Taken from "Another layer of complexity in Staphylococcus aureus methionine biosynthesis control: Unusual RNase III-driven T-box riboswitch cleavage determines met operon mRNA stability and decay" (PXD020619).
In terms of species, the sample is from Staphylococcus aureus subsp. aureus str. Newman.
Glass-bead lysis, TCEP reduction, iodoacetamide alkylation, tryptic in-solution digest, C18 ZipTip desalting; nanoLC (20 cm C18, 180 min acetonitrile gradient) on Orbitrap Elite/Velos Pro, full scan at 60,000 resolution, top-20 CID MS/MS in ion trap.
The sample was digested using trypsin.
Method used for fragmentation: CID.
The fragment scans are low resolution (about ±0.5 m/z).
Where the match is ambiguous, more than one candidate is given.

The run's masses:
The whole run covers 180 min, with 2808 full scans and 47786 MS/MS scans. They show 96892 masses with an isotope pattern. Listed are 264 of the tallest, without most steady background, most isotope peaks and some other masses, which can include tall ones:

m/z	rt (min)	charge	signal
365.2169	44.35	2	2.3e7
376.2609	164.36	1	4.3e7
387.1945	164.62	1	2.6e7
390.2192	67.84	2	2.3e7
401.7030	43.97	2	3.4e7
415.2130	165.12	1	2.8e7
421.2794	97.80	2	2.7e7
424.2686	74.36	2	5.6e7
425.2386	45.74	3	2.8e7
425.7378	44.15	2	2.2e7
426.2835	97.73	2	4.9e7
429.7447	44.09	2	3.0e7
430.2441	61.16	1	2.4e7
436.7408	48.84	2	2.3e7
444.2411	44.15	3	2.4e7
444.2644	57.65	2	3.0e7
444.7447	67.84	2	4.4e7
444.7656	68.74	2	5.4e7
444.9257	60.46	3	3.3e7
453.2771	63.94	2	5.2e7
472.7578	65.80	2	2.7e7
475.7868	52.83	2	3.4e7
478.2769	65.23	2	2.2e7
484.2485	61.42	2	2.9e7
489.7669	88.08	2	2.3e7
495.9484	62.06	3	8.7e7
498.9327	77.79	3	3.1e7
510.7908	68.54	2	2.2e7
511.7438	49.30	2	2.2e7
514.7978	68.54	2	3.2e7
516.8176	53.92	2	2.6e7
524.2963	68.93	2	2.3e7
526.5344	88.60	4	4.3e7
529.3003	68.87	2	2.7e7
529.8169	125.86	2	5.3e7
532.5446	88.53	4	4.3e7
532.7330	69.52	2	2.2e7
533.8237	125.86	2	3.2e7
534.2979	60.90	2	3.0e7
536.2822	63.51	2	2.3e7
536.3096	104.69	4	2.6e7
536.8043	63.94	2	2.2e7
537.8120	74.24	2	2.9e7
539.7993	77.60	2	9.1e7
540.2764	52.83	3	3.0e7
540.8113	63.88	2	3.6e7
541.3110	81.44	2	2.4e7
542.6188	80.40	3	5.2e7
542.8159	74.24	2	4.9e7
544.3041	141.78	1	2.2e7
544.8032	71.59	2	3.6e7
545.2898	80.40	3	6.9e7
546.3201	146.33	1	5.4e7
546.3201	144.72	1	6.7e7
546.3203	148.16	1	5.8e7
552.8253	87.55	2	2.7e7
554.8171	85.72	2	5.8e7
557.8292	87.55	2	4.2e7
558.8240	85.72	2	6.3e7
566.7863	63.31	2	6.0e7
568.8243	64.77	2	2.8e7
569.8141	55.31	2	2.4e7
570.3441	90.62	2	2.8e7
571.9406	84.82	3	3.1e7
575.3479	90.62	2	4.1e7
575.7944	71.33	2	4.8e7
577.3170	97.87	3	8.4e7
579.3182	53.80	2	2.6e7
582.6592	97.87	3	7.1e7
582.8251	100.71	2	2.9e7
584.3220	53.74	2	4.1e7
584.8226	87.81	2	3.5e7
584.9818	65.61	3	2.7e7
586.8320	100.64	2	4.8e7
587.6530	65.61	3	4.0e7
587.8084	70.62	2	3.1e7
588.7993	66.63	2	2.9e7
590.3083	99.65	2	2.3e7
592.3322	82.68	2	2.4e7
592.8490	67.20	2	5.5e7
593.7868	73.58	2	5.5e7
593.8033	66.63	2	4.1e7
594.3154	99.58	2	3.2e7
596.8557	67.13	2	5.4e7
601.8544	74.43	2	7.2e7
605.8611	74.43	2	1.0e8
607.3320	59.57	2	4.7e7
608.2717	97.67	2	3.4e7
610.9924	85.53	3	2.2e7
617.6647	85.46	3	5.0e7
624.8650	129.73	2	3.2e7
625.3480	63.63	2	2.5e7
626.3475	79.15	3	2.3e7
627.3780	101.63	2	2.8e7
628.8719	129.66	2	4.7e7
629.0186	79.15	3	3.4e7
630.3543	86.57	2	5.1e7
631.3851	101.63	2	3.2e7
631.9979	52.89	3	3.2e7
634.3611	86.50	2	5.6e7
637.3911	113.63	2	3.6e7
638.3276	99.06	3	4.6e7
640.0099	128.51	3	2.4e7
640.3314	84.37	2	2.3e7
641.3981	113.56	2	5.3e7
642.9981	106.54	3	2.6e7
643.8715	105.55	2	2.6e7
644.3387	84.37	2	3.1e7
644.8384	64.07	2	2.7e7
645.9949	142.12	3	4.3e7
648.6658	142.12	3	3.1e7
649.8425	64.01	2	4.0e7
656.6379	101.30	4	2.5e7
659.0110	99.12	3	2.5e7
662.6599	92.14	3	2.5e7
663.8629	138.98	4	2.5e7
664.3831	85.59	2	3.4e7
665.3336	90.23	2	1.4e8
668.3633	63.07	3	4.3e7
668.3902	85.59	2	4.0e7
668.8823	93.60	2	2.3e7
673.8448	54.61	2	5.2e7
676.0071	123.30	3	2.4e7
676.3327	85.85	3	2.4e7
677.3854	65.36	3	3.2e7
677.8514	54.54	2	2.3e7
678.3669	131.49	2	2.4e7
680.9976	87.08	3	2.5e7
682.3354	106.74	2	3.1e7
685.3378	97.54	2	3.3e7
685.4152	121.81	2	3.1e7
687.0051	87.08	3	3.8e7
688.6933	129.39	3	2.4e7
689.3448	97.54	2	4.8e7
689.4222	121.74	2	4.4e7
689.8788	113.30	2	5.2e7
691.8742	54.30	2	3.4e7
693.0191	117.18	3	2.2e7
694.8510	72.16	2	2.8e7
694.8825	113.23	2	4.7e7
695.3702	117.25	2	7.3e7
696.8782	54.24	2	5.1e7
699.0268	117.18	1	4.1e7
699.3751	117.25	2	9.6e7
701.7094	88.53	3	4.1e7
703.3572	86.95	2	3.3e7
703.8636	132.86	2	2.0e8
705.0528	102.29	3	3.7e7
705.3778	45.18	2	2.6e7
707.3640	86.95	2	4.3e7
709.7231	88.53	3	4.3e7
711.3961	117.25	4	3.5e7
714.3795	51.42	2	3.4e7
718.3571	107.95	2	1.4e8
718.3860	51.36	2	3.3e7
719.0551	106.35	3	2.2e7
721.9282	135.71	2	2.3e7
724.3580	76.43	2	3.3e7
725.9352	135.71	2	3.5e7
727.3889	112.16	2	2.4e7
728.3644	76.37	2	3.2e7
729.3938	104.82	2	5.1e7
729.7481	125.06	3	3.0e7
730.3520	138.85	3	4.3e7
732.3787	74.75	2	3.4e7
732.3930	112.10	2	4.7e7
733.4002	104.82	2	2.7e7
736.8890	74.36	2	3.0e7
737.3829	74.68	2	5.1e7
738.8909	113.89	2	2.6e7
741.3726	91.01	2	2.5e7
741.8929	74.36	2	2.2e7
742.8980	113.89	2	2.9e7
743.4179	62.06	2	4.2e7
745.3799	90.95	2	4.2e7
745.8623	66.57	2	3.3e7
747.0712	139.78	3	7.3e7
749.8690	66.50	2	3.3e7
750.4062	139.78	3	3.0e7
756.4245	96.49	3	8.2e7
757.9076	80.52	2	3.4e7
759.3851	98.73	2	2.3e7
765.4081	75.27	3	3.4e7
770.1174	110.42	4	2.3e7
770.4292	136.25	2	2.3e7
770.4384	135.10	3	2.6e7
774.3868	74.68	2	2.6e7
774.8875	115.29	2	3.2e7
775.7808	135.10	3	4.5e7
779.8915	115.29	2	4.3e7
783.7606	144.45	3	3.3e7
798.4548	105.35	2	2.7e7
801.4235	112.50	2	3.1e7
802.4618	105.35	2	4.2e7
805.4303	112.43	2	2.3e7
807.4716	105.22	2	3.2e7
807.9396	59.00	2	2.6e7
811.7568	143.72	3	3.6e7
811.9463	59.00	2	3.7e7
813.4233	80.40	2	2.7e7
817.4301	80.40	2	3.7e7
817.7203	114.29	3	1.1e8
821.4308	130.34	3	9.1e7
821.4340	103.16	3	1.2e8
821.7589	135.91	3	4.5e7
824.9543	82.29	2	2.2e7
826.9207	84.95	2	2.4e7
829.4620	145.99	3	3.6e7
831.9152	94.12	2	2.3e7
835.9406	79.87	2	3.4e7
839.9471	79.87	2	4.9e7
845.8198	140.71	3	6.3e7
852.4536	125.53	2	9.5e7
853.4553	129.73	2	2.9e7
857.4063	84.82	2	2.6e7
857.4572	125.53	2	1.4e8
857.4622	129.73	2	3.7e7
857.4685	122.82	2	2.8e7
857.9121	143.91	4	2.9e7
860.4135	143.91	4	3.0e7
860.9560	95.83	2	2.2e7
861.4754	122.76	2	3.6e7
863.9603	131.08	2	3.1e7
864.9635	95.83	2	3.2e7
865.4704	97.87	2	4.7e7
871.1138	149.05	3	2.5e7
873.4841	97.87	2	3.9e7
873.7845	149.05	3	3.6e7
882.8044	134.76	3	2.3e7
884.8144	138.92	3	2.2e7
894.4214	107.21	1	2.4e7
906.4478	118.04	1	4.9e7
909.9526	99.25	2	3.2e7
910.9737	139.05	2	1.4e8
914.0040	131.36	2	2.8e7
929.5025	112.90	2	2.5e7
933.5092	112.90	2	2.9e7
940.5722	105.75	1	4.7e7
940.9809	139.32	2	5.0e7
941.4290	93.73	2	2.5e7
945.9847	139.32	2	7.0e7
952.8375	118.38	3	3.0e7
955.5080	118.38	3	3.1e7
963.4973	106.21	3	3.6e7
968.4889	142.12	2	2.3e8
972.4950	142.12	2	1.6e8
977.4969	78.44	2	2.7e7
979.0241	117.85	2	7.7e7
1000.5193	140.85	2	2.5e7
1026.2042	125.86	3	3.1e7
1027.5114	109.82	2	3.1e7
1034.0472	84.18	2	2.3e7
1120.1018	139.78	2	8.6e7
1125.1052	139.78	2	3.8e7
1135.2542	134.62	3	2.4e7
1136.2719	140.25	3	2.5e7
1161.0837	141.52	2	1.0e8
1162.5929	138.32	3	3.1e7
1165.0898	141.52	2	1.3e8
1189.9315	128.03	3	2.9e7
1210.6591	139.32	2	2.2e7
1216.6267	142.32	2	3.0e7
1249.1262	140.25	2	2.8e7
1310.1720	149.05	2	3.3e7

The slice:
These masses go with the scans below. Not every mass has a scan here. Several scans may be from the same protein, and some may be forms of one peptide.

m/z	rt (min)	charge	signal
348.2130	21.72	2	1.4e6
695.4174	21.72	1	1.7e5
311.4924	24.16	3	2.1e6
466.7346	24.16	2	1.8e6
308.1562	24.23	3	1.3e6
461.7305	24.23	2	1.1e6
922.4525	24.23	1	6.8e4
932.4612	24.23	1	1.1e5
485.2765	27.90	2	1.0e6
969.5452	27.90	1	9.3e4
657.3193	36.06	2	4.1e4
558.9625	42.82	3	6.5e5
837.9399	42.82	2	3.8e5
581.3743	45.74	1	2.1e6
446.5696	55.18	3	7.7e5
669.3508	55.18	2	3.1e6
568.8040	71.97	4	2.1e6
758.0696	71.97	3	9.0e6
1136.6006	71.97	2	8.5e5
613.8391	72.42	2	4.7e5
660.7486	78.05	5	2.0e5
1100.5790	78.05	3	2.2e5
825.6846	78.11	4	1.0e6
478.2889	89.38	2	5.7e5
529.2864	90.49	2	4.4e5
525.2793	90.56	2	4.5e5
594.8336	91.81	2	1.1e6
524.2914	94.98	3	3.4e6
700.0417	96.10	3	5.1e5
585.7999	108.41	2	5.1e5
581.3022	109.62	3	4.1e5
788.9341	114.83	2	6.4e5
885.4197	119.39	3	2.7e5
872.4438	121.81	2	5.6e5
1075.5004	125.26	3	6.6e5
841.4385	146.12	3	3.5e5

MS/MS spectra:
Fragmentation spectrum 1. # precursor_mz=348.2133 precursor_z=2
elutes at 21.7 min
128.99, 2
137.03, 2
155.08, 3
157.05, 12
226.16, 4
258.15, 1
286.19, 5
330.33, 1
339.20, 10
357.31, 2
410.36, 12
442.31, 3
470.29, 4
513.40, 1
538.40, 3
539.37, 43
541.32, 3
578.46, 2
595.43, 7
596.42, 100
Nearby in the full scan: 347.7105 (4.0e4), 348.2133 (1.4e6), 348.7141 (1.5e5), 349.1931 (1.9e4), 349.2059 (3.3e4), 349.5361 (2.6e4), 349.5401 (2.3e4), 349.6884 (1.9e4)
Sequences that fit:
1. VGEAIAK[+8.0142] (99%)
From: Large ribosomal subunit protein uL18 (rplR, A6QJ76)
Marked peaks:
ion	m/z
y1 +K[+8.0142]	155.08
y2 +A	226.16
y4 +AI	410.36
y5 +E	539.37
y6 +G	596.42
b2 +VG	157.05
b3 +E	286.19
b4 +A	357.31
b5 +I	470.29
b6 +A	541.32
y6-H2O	578.46
a2	128.99
a3	258.15
a5	442.31

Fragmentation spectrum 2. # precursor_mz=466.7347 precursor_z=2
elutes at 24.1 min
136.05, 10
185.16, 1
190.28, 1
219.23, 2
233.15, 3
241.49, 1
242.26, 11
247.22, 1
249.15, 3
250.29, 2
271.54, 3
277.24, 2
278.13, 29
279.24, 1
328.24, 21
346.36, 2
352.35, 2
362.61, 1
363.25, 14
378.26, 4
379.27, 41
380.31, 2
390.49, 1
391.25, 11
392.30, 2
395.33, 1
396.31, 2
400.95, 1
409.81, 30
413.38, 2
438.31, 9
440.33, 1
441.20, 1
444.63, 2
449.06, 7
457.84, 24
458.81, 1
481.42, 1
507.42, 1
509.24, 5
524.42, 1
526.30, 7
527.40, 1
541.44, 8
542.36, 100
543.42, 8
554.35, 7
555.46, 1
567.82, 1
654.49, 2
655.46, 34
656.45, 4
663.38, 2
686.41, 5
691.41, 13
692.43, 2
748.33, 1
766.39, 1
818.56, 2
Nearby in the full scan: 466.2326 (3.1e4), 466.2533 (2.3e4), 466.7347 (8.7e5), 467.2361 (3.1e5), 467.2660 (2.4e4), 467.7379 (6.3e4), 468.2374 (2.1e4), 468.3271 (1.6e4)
Sequences that fit:
1. GGYLYHGR[+10.0083] (99%)
From: Large ribosomal subunit protein uL18 (rplR, A6QJ76)
Marked peaks:
ion	m/z
y2 +GR[+10.0083]	242.26
y3 +H	379.27
y4 +Y	542.36
y5 +L	655.46
y5 2+	328.24
y6 2+ +Y	409.81
y7 2+ +G	438.31
b3 +GGY	278.13
b4 +L	391.25
b5 +Y	554.35
b6 +H	691.41
a4	363.25
a5	526.30
a6	663.38
p-H2O 2+	457.84
imm. Y	136.05
y3 M+1	380.31
b4 M+1	392.30
y4 M+1	543.42
b5 M+1	555.46
y5 M+1	656.45
b6 M+1	692.43

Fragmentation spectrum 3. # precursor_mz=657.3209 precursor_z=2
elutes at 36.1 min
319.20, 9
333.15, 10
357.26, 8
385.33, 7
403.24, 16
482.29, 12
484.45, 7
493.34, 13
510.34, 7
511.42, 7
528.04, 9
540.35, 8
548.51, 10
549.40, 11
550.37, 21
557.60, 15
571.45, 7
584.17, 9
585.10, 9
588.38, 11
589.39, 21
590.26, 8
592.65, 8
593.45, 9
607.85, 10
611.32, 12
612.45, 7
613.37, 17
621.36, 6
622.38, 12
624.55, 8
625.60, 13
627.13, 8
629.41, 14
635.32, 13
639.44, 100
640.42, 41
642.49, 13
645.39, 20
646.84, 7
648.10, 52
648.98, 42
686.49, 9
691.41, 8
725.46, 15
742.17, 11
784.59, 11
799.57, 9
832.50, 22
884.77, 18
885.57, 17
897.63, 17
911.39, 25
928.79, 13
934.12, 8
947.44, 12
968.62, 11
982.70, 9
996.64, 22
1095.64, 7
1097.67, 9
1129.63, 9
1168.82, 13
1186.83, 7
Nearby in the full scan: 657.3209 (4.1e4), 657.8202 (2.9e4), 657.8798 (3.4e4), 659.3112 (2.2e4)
Sequences that fit:
1. SIR[+10.0083]DNEGEAFR[+10.0083] (99%)
From: Chromosomal replication initiator protein DnaA (dnaA, A6QD41)
Marked peaks:
ion	m/z
y3 +AFR[+10.0083]	403.24
y5 +GE	589.39
y7 +NE	832.50
y8 +D	947.44
y9 2+ +R[+10.0083]	557.60
b4	482.29
b6 +NE	725.46
b8 +GE	911.39
b10 +AF	1129.63
y3-H2O	385.33
y5-H2O	571.45
y9-H2O	1095.64
p-H2O 2+	648.10
y5 M+1	590.26

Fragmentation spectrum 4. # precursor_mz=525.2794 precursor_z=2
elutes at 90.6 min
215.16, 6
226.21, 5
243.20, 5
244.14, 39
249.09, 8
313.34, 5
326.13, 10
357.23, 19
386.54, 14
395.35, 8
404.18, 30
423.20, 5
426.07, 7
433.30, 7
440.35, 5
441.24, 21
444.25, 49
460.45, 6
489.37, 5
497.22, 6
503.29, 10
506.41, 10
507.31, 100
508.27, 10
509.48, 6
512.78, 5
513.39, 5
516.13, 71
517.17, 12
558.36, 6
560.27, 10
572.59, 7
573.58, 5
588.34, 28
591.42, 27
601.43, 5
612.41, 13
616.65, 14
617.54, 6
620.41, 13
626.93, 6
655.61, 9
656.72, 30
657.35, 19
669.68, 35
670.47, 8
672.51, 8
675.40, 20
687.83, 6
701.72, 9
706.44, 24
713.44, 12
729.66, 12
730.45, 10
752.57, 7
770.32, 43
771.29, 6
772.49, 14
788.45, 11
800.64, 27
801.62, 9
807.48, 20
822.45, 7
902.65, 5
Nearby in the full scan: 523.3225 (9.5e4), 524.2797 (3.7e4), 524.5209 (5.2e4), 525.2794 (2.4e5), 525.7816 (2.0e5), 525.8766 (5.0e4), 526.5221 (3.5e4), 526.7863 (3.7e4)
Sequences that fit:
1. ELTDFSLPK (99%)
From: Chromosomal replication initiator protein DnaA (dnaA, A6QD41)
Marked peaks:
ion	m/z
y2 +PK	244.14
y3 +L	357.23
y4 +S	444.25
y5 +F	591.42
y6 +D	706.44
y7 +T	807.48
b2 +EL	243.20
y2-H2O	226.21
b3-H2O	326.13
b4-H2O	441.24
b5-H2O	588.34
b6-H2O	675.40
b7-H2O	788.45
a2	215.16
p-H2O 2+	516.13

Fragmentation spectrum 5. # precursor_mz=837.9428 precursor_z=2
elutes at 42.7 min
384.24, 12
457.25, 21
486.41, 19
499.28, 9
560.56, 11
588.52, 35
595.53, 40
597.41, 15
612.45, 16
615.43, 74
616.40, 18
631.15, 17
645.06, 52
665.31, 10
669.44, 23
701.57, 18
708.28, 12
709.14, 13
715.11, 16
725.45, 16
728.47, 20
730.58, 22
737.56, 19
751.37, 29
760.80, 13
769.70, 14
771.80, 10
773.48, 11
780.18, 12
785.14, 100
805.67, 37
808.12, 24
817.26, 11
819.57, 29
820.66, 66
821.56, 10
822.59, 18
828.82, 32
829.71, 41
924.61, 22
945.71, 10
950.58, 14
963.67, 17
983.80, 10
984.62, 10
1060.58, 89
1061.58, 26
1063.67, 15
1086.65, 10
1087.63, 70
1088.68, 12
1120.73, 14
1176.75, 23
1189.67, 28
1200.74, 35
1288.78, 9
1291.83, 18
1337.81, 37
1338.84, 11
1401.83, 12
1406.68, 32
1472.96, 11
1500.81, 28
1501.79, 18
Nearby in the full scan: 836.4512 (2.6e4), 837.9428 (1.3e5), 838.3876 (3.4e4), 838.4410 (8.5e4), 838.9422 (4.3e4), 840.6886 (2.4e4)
Sequences that fit:
1. SNK[+8.0142]HIYAQIIDDNK[+8.0142] (99%)
From: Large ribosomal subunit protein uL18 (rplR, A6QJ76)
Marked peaks:
ion	m/z
y3 +DNK[+8.0142]	384.24
y4 +D	499.28
y5 +I	612.45
y6 +I	725.45
y8 +AQ	924.61
y9 +Y	1087.63
y10 +I	1200.74
y11 +H	1337.81
y11 2+	669.44
y12 2+ +K[+8.0142]	737.56
b5	588.52
b6 +Y	751.37
b7 +A	822.59
b8 +Q	950.58
b9 +I	1063.67
b10 +I	1176.75
b11 +D	1291.83
b12 +D	1406.68
b4-H2O	457.25
p-H2O 2+	828.82
y9 M+1	1088.68
y11 M+1	1338.84

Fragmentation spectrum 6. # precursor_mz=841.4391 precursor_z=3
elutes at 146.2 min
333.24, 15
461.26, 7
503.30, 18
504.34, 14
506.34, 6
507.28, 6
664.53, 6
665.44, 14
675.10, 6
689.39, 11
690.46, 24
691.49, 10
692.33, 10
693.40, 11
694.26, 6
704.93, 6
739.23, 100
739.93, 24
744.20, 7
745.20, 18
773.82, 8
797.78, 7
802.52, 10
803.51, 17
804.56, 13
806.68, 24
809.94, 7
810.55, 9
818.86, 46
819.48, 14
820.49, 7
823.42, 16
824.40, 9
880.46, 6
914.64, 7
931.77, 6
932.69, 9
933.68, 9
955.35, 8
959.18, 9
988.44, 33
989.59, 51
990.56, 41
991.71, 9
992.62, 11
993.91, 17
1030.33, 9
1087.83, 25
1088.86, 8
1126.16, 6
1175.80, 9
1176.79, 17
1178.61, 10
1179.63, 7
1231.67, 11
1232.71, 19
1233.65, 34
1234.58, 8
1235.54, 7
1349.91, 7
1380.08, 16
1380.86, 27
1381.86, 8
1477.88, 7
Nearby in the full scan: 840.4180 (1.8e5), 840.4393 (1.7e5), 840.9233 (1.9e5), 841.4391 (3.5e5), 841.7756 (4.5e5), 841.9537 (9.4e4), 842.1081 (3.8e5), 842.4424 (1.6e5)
Sequences that fit: unassigned

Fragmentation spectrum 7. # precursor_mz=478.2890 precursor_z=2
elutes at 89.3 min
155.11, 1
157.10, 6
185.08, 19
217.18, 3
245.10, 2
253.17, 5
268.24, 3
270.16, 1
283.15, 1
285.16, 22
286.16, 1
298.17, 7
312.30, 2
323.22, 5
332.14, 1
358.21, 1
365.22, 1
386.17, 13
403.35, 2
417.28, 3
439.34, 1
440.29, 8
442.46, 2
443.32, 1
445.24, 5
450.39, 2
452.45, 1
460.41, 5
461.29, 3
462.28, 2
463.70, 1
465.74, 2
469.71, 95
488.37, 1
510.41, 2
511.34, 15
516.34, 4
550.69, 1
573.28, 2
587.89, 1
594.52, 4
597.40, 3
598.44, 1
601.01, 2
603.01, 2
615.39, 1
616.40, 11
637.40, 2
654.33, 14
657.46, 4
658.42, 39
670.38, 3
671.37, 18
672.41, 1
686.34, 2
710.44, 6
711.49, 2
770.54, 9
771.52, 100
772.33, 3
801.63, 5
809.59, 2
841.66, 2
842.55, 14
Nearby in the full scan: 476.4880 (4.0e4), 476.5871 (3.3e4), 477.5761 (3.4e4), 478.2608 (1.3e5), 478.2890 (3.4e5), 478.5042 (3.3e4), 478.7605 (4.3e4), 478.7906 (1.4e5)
Sequences that fit:
1. IALFAGIDK[+8.0142] (99%)
From: 3-hydroxyacyl-[acyl-carrier-protein] dehydratase FabZ (fabZ, A6QIU3)
Marked peaks:
ion	m/z
y4	440.29
y5 +A	511.34
y6 +F	658.42
y7 +L	771.52
y7 2+	386.17
y8 +A	842.55
b2 +IA	185.08
b3 +L	298.17
b4 +F	445.24
b5 +A	516.34
b8 +GID	801.63
y2-NH3	253.17
a2	157.10
a4	417.28
p-H2O 2+	469.71
y7 M+1	772.33

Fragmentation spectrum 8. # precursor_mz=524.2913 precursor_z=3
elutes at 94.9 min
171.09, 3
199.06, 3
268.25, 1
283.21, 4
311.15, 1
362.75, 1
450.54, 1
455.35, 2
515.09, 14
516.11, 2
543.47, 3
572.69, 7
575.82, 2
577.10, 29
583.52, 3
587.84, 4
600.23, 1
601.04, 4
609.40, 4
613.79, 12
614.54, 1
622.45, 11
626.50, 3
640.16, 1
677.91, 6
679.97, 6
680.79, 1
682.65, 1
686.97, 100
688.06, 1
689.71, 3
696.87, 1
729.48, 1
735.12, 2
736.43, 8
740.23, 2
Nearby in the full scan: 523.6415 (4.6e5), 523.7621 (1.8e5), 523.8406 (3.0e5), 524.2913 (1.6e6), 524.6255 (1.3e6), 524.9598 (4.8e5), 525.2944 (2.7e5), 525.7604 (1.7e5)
Sequences that fit: no reliable match

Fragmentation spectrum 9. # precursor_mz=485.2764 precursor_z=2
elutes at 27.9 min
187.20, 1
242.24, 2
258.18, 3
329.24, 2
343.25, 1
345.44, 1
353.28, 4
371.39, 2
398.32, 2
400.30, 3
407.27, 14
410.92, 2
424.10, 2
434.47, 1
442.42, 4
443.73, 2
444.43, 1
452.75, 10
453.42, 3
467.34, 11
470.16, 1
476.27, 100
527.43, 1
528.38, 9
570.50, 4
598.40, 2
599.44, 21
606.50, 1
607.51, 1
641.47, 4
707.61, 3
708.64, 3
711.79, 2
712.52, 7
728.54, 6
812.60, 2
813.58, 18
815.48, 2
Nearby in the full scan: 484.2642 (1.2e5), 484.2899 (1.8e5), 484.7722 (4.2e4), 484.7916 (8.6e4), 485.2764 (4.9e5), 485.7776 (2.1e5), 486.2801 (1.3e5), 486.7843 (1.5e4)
Sequences that fit:
1. GVTLAQASSK[+8.0142] (99%)
From: Large ribosomal subunit protein uL18 (rplR, A6QJ76)
Marked peaks:
ion	m/z
y2 +SK[+8.0142]	242.24
y3 +S	329.24
y4 +A	400.30
y5 +Q	528.38
y6 +A	599.44
y7 +L	712.52
y8 +T	813.58
y8 2+	407.27
b3 +GVT	258.18
b5 +LA	442.42
b6 +Q	570.50
b7 +A	641.47
b8 +S	728.54
b9 +S	815.48
y8-H2O 2+	398.32
b4-H2O	353.28
p-H2O 2+	476.27

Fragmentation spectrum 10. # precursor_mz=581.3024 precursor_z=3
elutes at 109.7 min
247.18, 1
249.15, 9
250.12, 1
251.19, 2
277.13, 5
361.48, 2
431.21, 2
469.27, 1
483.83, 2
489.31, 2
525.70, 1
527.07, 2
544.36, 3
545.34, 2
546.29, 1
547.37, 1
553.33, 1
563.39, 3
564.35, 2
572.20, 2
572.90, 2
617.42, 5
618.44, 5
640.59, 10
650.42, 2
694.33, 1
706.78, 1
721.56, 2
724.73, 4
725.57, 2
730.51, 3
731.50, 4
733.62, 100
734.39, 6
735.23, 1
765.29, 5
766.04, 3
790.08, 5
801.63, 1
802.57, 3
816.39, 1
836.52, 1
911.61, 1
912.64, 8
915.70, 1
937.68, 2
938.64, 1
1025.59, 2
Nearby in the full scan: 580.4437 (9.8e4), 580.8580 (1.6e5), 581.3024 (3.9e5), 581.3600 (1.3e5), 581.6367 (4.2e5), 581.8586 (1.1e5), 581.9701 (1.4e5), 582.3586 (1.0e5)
Sequences that fit:
1. YLWDNLTDAPHGIVK (99%)
From: Acetyltransferase, GNAT family protein (NWMN_0441, A0A0H3KEH8)
Marked peaks:
ion	m/z
y9	937.68
y12 2+ +DNL	640.59
y13 2+ +W	733.62
y14 3+ +L	527.07
b2 +YL	277.13
a2	249.15
y9 M+1	938.64

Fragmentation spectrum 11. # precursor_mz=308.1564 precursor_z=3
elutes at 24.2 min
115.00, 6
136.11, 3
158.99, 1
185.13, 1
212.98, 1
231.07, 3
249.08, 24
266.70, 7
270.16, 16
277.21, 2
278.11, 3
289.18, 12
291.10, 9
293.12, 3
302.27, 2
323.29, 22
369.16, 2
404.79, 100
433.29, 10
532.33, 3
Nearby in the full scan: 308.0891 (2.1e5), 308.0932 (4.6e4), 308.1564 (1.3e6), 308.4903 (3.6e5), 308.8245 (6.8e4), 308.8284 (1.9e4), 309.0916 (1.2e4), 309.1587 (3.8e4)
Relative to scan 2, this peptide measures about 10.01 Da lighter. Recurring here: scan 2's b3. Moved by the same mass, divided by the ion's charge: scan 2's y3 to 369.16, y4 to 532.33, y5 2+ to 323.29, y6 2+ to 404.79, y7 2+ to 433.29.
Sequences that fit:
1. GGYLYHGR (99%)
From: Large ribosomal subunit protein uL18 (rplR, A6QJ76)
Marked peaks:
ion	m/z
y3 +HGR	369.16
y4 +Y	532.33
y4 2+	266.70
y5 2+ +L	323.29
y6 2+ +Y	404.79
y6 3+	270.16
y7 2+ +G	433.29
y7 3+	289.18
b2 +GG	115.00
b3 +Y	278.11
p-H2O 3+	302.27
imm. Y	136.11

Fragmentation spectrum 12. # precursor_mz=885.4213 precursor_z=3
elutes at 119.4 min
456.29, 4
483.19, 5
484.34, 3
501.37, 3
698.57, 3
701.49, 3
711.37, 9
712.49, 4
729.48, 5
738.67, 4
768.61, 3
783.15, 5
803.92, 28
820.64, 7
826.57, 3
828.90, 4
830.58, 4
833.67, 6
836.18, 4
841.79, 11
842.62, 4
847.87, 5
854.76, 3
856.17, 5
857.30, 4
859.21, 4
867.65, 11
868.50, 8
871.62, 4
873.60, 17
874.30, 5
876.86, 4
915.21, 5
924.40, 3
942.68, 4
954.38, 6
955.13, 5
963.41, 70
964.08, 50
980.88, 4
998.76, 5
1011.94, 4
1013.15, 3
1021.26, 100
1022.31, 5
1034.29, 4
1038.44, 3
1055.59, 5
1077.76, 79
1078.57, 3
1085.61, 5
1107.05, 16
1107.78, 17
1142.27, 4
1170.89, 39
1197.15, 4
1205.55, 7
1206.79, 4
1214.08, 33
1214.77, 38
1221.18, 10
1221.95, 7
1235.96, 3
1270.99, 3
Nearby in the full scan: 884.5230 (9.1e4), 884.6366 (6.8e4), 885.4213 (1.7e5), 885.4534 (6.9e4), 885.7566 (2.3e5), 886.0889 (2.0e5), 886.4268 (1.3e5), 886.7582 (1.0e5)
Sequences that fit:
1. INSWLDPYTYSSGDGYHLTESLK[+8.0142] (99%)
From: Cell division protein (NWMN_1988, A0A0H3K9L0)
Marked peaks:
ion	m/z
y9	1055.59
y17 2+	963.41
y18 2+ +D	1021.26
y19 2+ +L	1077.76
y20 2+ +W	1170.89
y21 2+ +S	1214.08
b4	501.37
b6 +LD	729.48
y21-H2O 3+	803.92
y22-H2O 3+	841.79
b4-H2O	483.19
b6-H2O	711.37
b6-H2O M+1	712.49

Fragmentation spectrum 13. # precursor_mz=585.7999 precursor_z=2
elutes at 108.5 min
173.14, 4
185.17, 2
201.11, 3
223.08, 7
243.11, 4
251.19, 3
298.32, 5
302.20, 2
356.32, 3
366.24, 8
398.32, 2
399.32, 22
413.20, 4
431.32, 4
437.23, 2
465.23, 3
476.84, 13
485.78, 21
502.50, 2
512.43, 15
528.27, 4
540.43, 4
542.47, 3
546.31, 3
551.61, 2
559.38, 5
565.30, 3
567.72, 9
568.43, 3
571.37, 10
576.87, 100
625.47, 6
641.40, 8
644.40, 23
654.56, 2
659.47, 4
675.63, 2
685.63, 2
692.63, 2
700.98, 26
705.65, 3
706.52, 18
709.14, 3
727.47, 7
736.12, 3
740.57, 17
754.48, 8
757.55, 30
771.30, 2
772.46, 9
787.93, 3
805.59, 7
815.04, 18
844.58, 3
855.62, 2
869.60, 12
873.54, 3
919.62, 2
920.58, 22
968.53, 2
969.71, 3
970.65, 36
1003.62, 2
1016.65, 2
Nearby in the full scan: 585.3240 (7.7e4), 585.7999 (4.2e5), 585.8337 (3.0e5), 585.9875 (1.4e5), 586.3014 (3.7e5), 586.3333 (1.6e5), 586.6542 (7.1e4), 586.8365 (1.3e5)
Sequences that fit:
1. SYDVFQYLK[+8.0142] (99%)
From: Uncharacterized protein (NWMN_0414, A0A0H3K716)
Marked peaks:
ion	m/z
y3 +YLK[+8.0142]	431.32
y4 +Q	559.38
y5 +F	706.52
y6 +V	805.59
y7 +D	920.58
b2 +SY	251.19
b3 +D	366.24
b4 +V	465.23
b6 +FQ	740.57
b8 +YL	1016.65
p-H2O 2+	576.87

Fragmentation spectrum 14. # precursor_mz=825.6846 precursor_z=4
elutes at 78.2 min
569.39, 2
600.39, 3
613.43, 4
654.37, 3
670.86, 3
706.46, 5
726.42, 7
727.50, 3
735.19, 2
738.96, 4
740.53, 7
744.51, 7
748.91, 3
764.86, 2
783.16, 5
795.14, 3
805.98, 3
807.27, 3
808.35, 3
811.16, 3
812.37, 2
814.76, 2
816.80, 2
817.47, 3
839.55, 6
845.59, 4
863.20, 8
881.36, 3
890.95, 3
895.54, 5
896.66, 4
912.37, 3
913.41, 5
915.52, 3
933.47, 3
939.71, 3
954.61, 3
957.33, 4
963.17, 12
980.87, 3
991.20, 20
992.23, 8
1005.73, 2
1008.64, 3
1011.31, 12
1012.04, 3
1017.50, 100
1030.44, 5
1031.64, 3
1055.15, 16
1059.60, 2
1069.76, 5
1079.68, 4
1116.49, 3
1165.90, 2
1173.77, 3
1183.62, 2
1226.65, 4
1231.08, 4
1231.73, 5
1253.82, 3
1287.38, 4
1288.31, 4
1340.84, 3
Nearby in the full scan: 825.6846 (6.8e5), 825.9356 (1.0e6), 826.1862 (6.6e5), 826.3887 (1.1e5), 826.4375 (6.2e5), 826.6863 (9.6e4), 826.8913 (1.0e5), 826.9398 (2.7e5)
Sequences that fit:
1. HIYAQIIDDNK[+8.0142]GVTLAQASSK[+8.0142]DSDIATTATK[+8.0142] (99%)
From: Large ribosomal subunit protein uL18 (rplR, A6QJ76)
Marked peaks:
ion	m/z
y6	600.39
y9 +SDI	915.52
y12 +SK[+8.0142]D	1253.82
y13 +S	1340.84
y20 2+	991.20
y29 3+	1017.50
y30 3+ +I	1055.15
b5	613.43
b6 +I	726.42
b7 +I	839.55
b8 +D	954.61
b10 +DN	1183.62
y29-H2O 3+	1011.31
b6 M+1	727.50

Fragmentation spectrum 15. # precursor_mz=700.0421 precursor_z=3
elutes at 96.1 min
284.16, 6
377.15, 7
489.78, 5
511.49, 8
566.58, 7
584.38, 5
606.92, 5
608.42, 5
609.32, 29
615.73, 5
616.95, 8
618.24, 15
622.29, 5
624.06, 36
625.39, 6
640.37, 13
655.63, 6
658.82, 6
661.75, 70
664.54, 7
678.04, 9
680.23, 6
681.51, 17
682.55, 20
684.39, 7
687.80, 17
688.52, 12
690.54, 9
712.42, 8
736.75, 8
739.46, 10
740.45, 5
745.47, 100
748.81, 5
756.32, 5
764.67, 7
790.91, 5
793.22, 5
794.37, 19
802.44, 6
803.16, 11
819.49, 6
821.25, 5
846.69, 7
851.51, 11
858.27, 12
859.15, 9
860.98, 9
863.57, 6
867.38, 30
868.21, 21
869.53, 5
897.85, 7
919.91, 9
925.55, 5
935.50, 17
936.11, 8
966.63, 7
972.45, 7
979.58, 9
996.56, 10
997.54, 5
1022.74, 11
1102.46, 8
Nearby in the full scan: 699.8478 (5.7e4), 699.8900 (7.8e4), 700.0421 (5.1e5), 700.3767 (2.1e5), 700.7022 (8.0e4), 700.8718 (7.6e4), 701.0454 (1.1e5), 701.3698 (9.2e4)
Sequences that fit:
1. DLK[+8.0142]EDPIFK[+8.0142]QEVENLEK[+8.0142] (99%)
From: Chromosomal replication initiator protein DnaA (dnaA, A6QD41)
Marked peaks:
ion	m/z
y2 +EK[+8.0142]	284.16
y5 +ENL	640.37
y6 +V	739.46
y8 +QE	996.56
y12 2+	745.47
y13 2+ +D	803.16
y14 2+ +E	867.38
y15 2+ +K[+8.0142]	935.50
y15 3+	624.06
y16 3+ +L	661.75
b5	609.32
b7 +PI	819.49
b8 +F	966.63
b14 2+	851.51
b16 2+ +LE	972.45
y5-H2O	622.29
b7-NH3	802.44
y6 M+1	740.45
y8 M+1	997.54

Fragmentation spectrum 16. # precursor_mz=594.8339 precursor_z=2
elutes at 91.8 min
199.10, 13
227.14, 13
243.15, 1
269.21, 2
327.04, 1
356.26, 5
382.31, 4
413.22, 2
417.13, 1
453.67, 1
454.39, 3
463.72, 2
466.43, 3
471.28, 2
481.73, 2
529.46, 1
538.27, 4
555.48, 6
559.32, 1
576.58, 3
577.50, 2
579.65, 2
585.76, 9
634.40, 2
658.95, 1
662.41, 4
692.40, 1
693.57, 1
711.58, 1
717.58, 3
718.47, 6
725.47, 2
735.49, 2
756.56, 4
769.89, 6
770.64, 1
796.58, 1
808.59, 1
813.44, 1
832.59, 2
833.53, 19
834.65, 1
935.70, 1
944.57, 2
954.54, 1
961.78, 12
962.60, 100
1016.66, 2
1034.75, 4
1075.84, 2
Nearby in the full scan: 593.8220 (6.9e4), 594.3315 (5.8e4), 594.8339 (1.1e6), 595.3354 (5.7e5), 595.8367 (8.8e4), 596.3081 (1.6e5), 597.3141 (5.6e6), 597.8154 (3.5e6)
Sequences that fit:
1. LIEDYTSLVK[+8.0142] (99%)
From: Pur operon repressor (purR, A0A0H3KB19)
Marked peaks:
ion	m/z
y4	454.39
y5 +T	555.48
y6 +Y	718.47
y7 +D	833.53
y8 +E	962.60
b2 +LI	227.14
b3 +E	356.26
b5 +DY	634.40
b6 +T	735.49
b9 +SLV	1034.75
y5-H2O 2+	269.21
y8-H2O	944.57
a2	199.10
p-H2O 2+	585.76
y7 M+1	834.65

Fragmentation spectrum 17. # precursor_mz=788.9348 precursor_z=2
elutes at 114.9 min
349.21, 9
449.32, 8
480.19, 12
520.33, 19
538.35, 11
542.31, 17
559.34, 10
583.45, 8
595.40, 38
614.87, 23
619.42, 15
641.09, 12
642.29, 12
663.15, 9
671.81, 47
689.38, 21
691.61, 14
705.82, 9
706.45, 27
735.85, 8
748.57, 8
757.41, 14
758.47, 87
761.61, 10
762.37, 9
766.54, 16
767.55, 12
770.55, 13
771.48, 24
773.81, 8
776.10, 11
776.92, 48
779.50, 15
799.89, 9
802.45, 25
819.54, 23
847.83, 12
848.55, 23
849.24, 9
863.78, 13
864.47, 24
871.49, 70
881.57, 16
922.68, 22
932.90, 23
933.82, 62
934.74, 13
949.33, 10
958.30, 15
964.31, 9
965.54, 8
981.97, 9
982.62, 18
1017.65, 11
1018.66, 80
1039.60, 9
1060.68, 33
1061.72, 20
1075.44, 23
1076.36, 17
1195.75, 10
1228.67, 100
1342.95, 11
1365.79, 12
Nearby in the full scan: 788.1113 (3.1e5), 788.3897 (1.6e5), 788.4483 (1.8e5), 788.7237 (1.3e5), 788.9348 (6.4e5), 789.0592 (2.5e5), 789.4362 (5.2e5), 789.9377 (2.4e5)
Sequences that fit:
1. AYNPLFIYGGVGLGK[+8.0142] (99%)
From: Chromosomal replication initiator protein DnaA (dnaA, A6QD41)
Marked peaks:
ion	m/z
y6	538.35
y7 +G	595.40
y8 +Y	758.47
y9 +I	871.49
y10 +F	1018.66
y12 +PL	1228.67
y12 2+	614.87
y13 +N	1342.95
y13 2+	671.81
b3 +AYN	349.21
b5 +PL	559.34
b6 +F	706.45
b7 +I	819.54
b8 +Y	982.62
b9 +G	1039.60
b11 +GV	1195.75
b13 +GL	1365.79
b5-NH3	542.31
b6-NH3	689.38
b7-NH3	802.45

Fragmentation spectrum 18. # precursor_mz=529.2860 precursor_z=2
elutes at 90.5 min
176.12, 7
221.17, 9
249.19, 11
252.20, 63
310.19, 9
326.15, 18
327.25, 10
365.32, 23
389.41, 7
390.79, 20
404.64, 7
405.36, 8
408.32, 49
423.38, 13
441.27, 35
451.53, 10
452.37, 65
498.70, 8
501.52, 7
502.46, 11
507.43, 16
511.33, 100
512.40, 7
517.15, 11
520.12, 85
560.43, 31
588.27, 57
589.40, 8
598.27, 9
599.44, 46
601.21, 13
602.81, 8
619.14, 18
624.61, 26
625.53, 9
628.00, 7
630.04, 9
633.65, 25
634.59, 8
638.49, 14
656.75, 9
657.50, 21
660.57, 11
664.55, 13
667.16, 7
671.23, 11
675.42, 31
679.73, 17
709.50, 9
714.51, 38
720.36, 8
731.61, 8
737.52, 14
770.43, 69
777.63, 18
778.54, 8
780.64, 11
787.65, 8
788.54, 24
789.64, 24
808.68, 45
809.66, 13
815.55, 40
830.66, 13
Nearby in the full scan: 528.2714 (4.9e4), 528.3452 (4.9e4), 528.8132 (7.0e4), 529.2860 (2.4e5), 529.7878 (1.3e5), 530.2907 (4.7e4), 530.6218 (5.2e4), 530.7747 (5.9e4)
Compared with scan 4, the neutral mass is about 8.01 Da heavier. Shifted by that mass: that scan's y2 to 252.20, y3 to 365.32, y4 to 452.37, y5 to 599.44, y6 to 714.51.
Sequences that fit:
1. ELTDFSLPK[+8.0142] (99%)
From: Chromosomal replication initiator protein DnaA (dnaA, A6QD41)
Marked peaks:
ion	m/z
y2 +PK[+8.0142]	252.20
y3 +L	365.32
y4 +S	452.37
y5 +F	599.44
y6 +D	714.51
y7 +T	815.55
y7 2+	408.32
b3-H2O	326.15
b4-H2O	441.27
b7-H2O	788.54
p-H2O 2+	520.12

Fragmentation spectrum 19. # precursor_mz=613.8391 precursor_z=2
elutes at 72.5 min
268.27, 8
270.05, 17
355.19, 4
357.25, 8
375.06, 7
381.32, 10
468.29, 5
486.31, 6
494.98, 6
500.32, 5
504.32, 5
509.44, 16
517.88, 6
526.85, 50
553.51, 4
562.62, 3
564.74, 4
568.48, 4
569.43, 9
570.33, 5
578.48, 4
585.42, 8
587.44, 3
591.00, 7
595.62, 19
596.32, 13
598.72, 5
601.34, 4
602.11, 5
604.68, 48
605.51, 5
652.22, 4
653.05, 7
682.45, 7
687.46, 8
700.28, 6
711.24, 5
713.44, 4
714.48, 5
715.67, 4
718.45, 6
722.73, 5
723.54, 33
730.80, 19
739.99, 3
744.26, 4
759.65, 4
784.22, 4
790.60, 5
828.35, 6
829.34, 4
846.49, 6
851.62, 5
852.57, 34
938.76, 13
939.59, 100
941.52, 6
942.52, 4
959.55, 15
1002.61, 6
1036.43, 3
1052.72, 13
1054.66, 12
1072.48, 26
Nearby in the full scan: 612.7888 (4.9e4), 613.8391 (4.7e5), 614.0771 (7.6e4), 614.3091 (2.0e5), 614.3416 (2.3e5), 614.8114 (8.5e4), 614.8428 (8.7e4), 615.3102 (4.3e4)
Sequences that fit:
1. SSISEDVQIIK[+8.0142] (99%)
From: Pur operon repressor (purR, A0A0H3KB19)
Marked peaks:
ion	m/z
y2 +IK[+8.0142]	268.27
y3 +I	381.32
y4 +Q	509.44
y6 +DV	723.54
y7 +E	852.57
y8 +S	939.59
y9 +I	1052.72
y9 2+	526.85
b5	504.32
b7 +DV	718.45
b8 +Q	846.49
b9 +I	959.55
b10 +I	1072.48
b4-H2O	357.25
b5-H2O	486.31
b6-H2O	601.34
b8-H2O	828.35
b9-H2O	941.52
b10-H2O	1054.66
p-H2O 2+	604.68

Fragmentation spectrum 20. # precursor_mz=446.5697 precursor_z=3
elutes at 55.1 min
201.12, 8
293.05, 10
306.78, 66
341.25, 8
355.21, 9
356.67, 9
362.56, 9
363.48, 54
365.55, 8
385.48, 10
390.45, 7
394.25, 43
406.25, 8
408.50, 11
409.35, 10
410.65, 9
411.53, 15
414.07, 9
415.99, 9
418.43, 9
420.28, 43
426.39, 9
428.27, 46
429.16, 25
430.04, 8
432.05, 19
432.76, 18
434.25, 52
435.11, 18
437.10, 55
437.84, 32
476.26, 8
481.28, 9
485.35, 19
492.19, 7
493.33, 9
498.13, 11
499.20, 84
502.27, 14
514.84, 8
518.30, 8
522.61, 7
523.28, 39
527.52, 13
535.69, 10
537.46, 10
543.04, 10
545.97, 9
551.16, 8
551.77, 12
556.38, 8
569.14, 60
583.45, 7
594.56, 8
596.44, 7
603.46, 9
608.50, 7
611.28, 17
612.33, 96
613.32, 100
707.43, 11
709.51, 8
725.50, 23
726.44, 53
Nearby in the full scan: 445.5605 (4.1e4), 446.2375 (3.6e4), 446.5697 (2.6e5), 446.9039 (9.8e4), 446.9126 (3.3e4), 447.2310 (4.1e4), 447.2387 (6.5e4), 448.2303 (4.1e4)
Against scan 5, this peptide measures about 337.18 Da lighter. The peaks in common include scan 5's y4, y5 and y6. Moved by the same mass: that scan's b7 to 485.35 (b4 here), b8 to 613.32 (b5 here), b9 to 726.44 (b6 here).
Sequences that fit:
1. HIYAQIIDDNK[+8.0142] (98%)
From: Large ribosomal subunit protein uL18 (rplR, A6QJ76)
Marked peaks:
ion	m/z
y4	499.20
y5 +I	612.33
y5 2+	306.78
y6 +I	725.50
y6 2+	363.48
b4	485.35
b5 +Q	613.32
b6 +I	726.44
b7 2+ +I	420.28
y4-H2O	481.28
b10-H2O 2+	583.45

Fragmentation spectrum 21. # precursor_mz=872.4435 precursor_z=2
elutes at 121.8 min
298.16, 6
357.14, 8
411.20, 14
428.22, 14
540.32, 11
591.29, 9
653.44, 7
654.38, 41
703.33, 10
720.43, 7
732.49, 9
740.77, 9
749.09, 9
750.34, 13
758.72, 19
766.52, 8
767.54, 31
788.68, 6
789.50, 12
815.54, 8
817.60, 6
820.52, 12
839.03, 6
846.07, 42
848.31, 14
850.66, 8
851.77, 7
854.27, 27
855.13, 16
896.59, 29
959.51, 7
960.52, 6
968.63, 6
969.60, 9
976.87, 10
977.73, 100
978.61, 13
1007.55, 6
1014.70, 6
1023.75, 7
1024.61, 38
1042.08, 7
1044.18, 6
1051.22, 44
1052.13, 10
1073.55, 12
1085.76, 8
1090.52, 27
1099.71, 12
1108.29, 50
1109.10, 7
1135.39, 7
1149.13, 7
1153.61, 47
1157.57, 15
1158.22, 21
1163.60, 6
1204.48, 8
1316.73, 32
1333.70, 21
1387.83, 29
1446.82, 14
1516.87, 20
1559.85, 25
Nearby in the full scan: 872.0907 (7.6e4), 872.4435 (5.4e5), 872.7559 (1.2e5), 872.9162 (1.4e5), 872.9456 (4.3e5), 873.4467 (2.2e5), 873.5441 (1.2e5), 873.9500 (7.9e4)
Sequences that fit:
1. NIEAYEQEINEIIR[+10.0083] (99%)
From: Uncharacterized protein (NWMN_0414, A0A0H3K716)
Marked peaks:
ion	m/z
y2 +IR[+10.0083]	298.16
y4 +EI	540.32
y5 +N	654.38
y6 +I	767.54
y7 +E	896.59
y8 +Q	1024.61
y9 +E	1153.61
y10 +Y	1316.73
y11 +A	1387.83
y12 +E	1516.87
y13 2+ +I	815.54
b3 +NIE	357.14
b4 +A	428.22
b5 +Y	591.29
b6 +E	720.43
b7 +Q	848.31
b8 +E	977.73
b9 +I	1090.52
b10 +N	1204.48
b11 +E	1333.70
b12 +I	1446.82
b13 +I	1559.85
y8-NH3	1007.55
b6-NH3	703.33
b8-H2O	959.51
b9-NH3	1073.55
a7	820.52
b4-NH3 or y3	411.20
b8 M+1	978.61

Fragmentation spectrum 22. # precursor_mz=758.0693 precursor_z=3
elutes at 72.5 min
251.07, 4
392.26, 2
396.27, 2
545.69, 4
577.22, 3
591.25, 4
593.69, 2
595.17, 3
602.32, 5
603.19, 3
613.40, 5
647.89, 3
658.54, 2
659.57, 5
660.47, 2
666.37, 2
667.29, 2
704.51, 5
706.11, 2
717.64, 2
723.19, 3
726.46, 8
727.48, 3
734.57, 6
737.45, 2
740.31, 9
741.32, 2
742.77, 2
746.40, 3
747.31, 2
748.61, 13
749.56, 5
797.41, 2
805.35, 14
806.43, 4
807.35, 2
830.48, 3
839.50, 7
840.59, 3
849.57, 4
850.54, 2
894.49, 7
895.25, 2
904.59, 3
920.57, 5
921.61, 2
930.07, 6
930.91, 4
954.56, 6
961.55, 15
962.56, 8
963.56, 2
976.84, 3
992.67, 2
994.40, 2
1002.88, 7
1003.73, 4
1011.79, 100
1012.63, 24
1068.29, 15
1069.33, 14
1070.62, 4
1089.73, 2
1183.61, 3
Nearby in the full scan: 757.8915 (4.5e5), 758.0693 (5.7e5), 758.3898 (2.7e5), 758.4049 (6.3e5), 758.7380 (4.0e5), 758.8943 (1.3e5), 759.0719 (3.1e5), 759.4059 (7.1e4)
Against scan 20, the neutral mass is about 934.50 Da heavier. Shared peaks include scan 20's b5 and b6. Shifted by that mass, divided by the ion's charge: that scan's y6 2+ to 830.48 (y16 2+ here).
Sequences that fit:
1. HIYAQIIDDNKGVTLAQASSK (99%)
From: Large ribosomal subunit protein uL18 (rplR, A6QJ76)
Marked peaks:
ion	m/z
y4	392.26
y6 +AQ	591.25
y7 +L	704.51
y8 +T	805.35
y9 +V	904.59
y10 +G	961.55
y11 +K	1089.73
y12 2+ +N	602.32
y14 2+ +DD	717.64
y16 2+ +II	830.48
y17 2+ +Q	894.49
y18 2+ +A	930.07
y19 2+ +Y	1011.79
y20 2+ +I	1068.29
b2 +HI	251.07
b5 +YAQ	613.40
b6 +I	726.46
b7 +I	839.50
b8 +D	954.56
b10 +DN	1183.61
b13 2+ +KGV	734.57
b18 2+	976.84
b6 M+1	727.48
y8 M+1	806.43
b7 M+1	840.59
y10 M+1	962.56

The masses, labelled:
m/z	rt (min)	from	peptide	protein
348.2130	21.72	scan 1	VGEAIAK[+8.0142]	rplR
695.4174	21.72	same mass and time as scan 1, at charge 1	VGEAIAK[+8.0142]	rplR
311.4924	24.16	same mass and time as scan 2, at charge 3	GGYLYHGR[+10.0083]	rplR
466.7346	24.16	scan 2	GGYLYHGR[+10.0083]	rplR
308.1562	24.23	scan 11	GGYLYHGR	rplR
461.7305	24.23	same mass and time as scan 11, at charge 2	GGYLYHGR	rplR
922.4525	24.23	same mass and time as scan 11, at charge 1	GGYLYHGR	rplR
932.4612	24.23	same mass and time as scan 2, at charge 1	GGYLYHGR[+10.0083]	rplR
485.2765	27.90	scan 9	GVTLAQASSK[+8.0142]	rplR
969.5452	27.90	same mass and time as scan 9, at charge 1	GVTLAQASSK[+8.0142]	rplR
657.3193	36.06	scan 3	SIR[+10.0083]DNEGEAFR[+10.0083]	dnaA
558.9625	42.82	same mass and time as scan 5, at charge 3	SNK[+8.0142]HIYAQIIDDNK[+8.0142]	rplR
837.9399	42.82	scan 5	SNK[+8.0142]HIYAQIIDDNK[+8.0142]	rplR
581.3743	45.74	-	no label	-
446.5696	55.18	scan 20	HIYAQIIDDNK[+8.0142]	rplR
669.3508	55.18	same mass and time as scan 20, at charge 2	HIYAQIIDDNK[+8.0142]	rplR
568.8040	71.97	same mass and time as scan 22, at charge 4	HIYAQIIDDNKGVTLAQASSK	rplR
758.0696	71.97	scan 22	HIYAQIIDDNKGVTLAQASSK	rplR
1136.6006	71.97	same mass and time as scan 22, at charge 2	HIYAQIIDDNKGVTLAQASSK	rplR
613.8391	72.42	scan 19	SSISEDVQIIK[+8.0142]	purR
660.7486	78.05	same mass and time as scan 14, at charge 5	HIYAQIIDDNK[+8.0142]GVTLAQASSK[+8.0142]DSDIATTATK[+8.0142]	rplR
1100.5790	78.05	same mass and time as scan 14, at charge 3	HIYAQIIDDNK[+8.0142]GVTLAQASSK[+8.0142]DSDIATTATK[+8.0142]	rplR
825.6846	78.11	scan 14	HIYAQIIDDNK[+8.0142]GVTLAQASSK[+8.0142]DSDIATTATK[+8.0142]	rplR
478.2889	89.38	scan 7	IALFAGIDK[+8.0142]	fabZ
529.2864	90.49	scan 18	ELTDFSLPK[+8.0142]	dnaA
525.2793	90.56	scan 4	ELTDFSLPK	dnaA
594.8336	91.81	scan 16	LIEDYTSLVK[+8.0142]	purR
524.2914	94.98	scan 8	no label	-
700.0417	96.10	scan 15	DLK[+8.0142]EDPIFK[+8.0142]QEVENLEK[+8.0142]	dnaA
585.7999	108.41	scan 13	SYDVFQYLK[+8.0142]	Uncharacterized protein (A0A0H3K716)
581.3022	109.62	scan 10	YLWDNLTDAPHGIVK	Acetyltransferase, GNAT family protein (A0A0H3KEH8)
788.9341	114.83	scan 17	AYNPLFIYGGVGLGK[+8.0142]	dnaA
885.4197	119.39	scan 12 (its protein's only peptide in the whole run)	INSWLDPYTYSSGDGYHLTESLK[+8.0142]	Cell division protein (A0A0H3K9L0) (rests on one peptide)
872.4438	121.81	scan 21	NIEAYEQEINEIIR[+10.0083]	Uncharacterized protein (A0A0H3K716)
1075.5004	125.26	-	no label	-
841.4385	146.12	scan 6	no label	-

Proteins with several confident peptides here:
- Scans 1, 2, 5, 9, 11, 14, 20 and 22: 7 peptides of Large ribosomal subunit protein uL18 (rplR, A6QJ76). These scans cover residues 36-69, 76-82 and 97-104 of its 119 residues.
- Scans 3, 4, 15, 17 and 18: 4 peptides of Chromosomal replication initiator protein DnaA (dnaA, A6QD41). These scans cover residues 148-162, 197-207, 401-409 and 432-448 of its 453 residues.
- Scans 13 and 21: 2 peptides of Uncharacterized protein (NWMN_0414, A0A0H3K716). These scans cover residues 44-52 and 68-81 of its 107 residues.
- Scans 16 and 19: 2 peptides of Pur operon repressor (purR, A0A0H3KB19). These scans cover residues 38-48 and 242-251 of its 274 residues.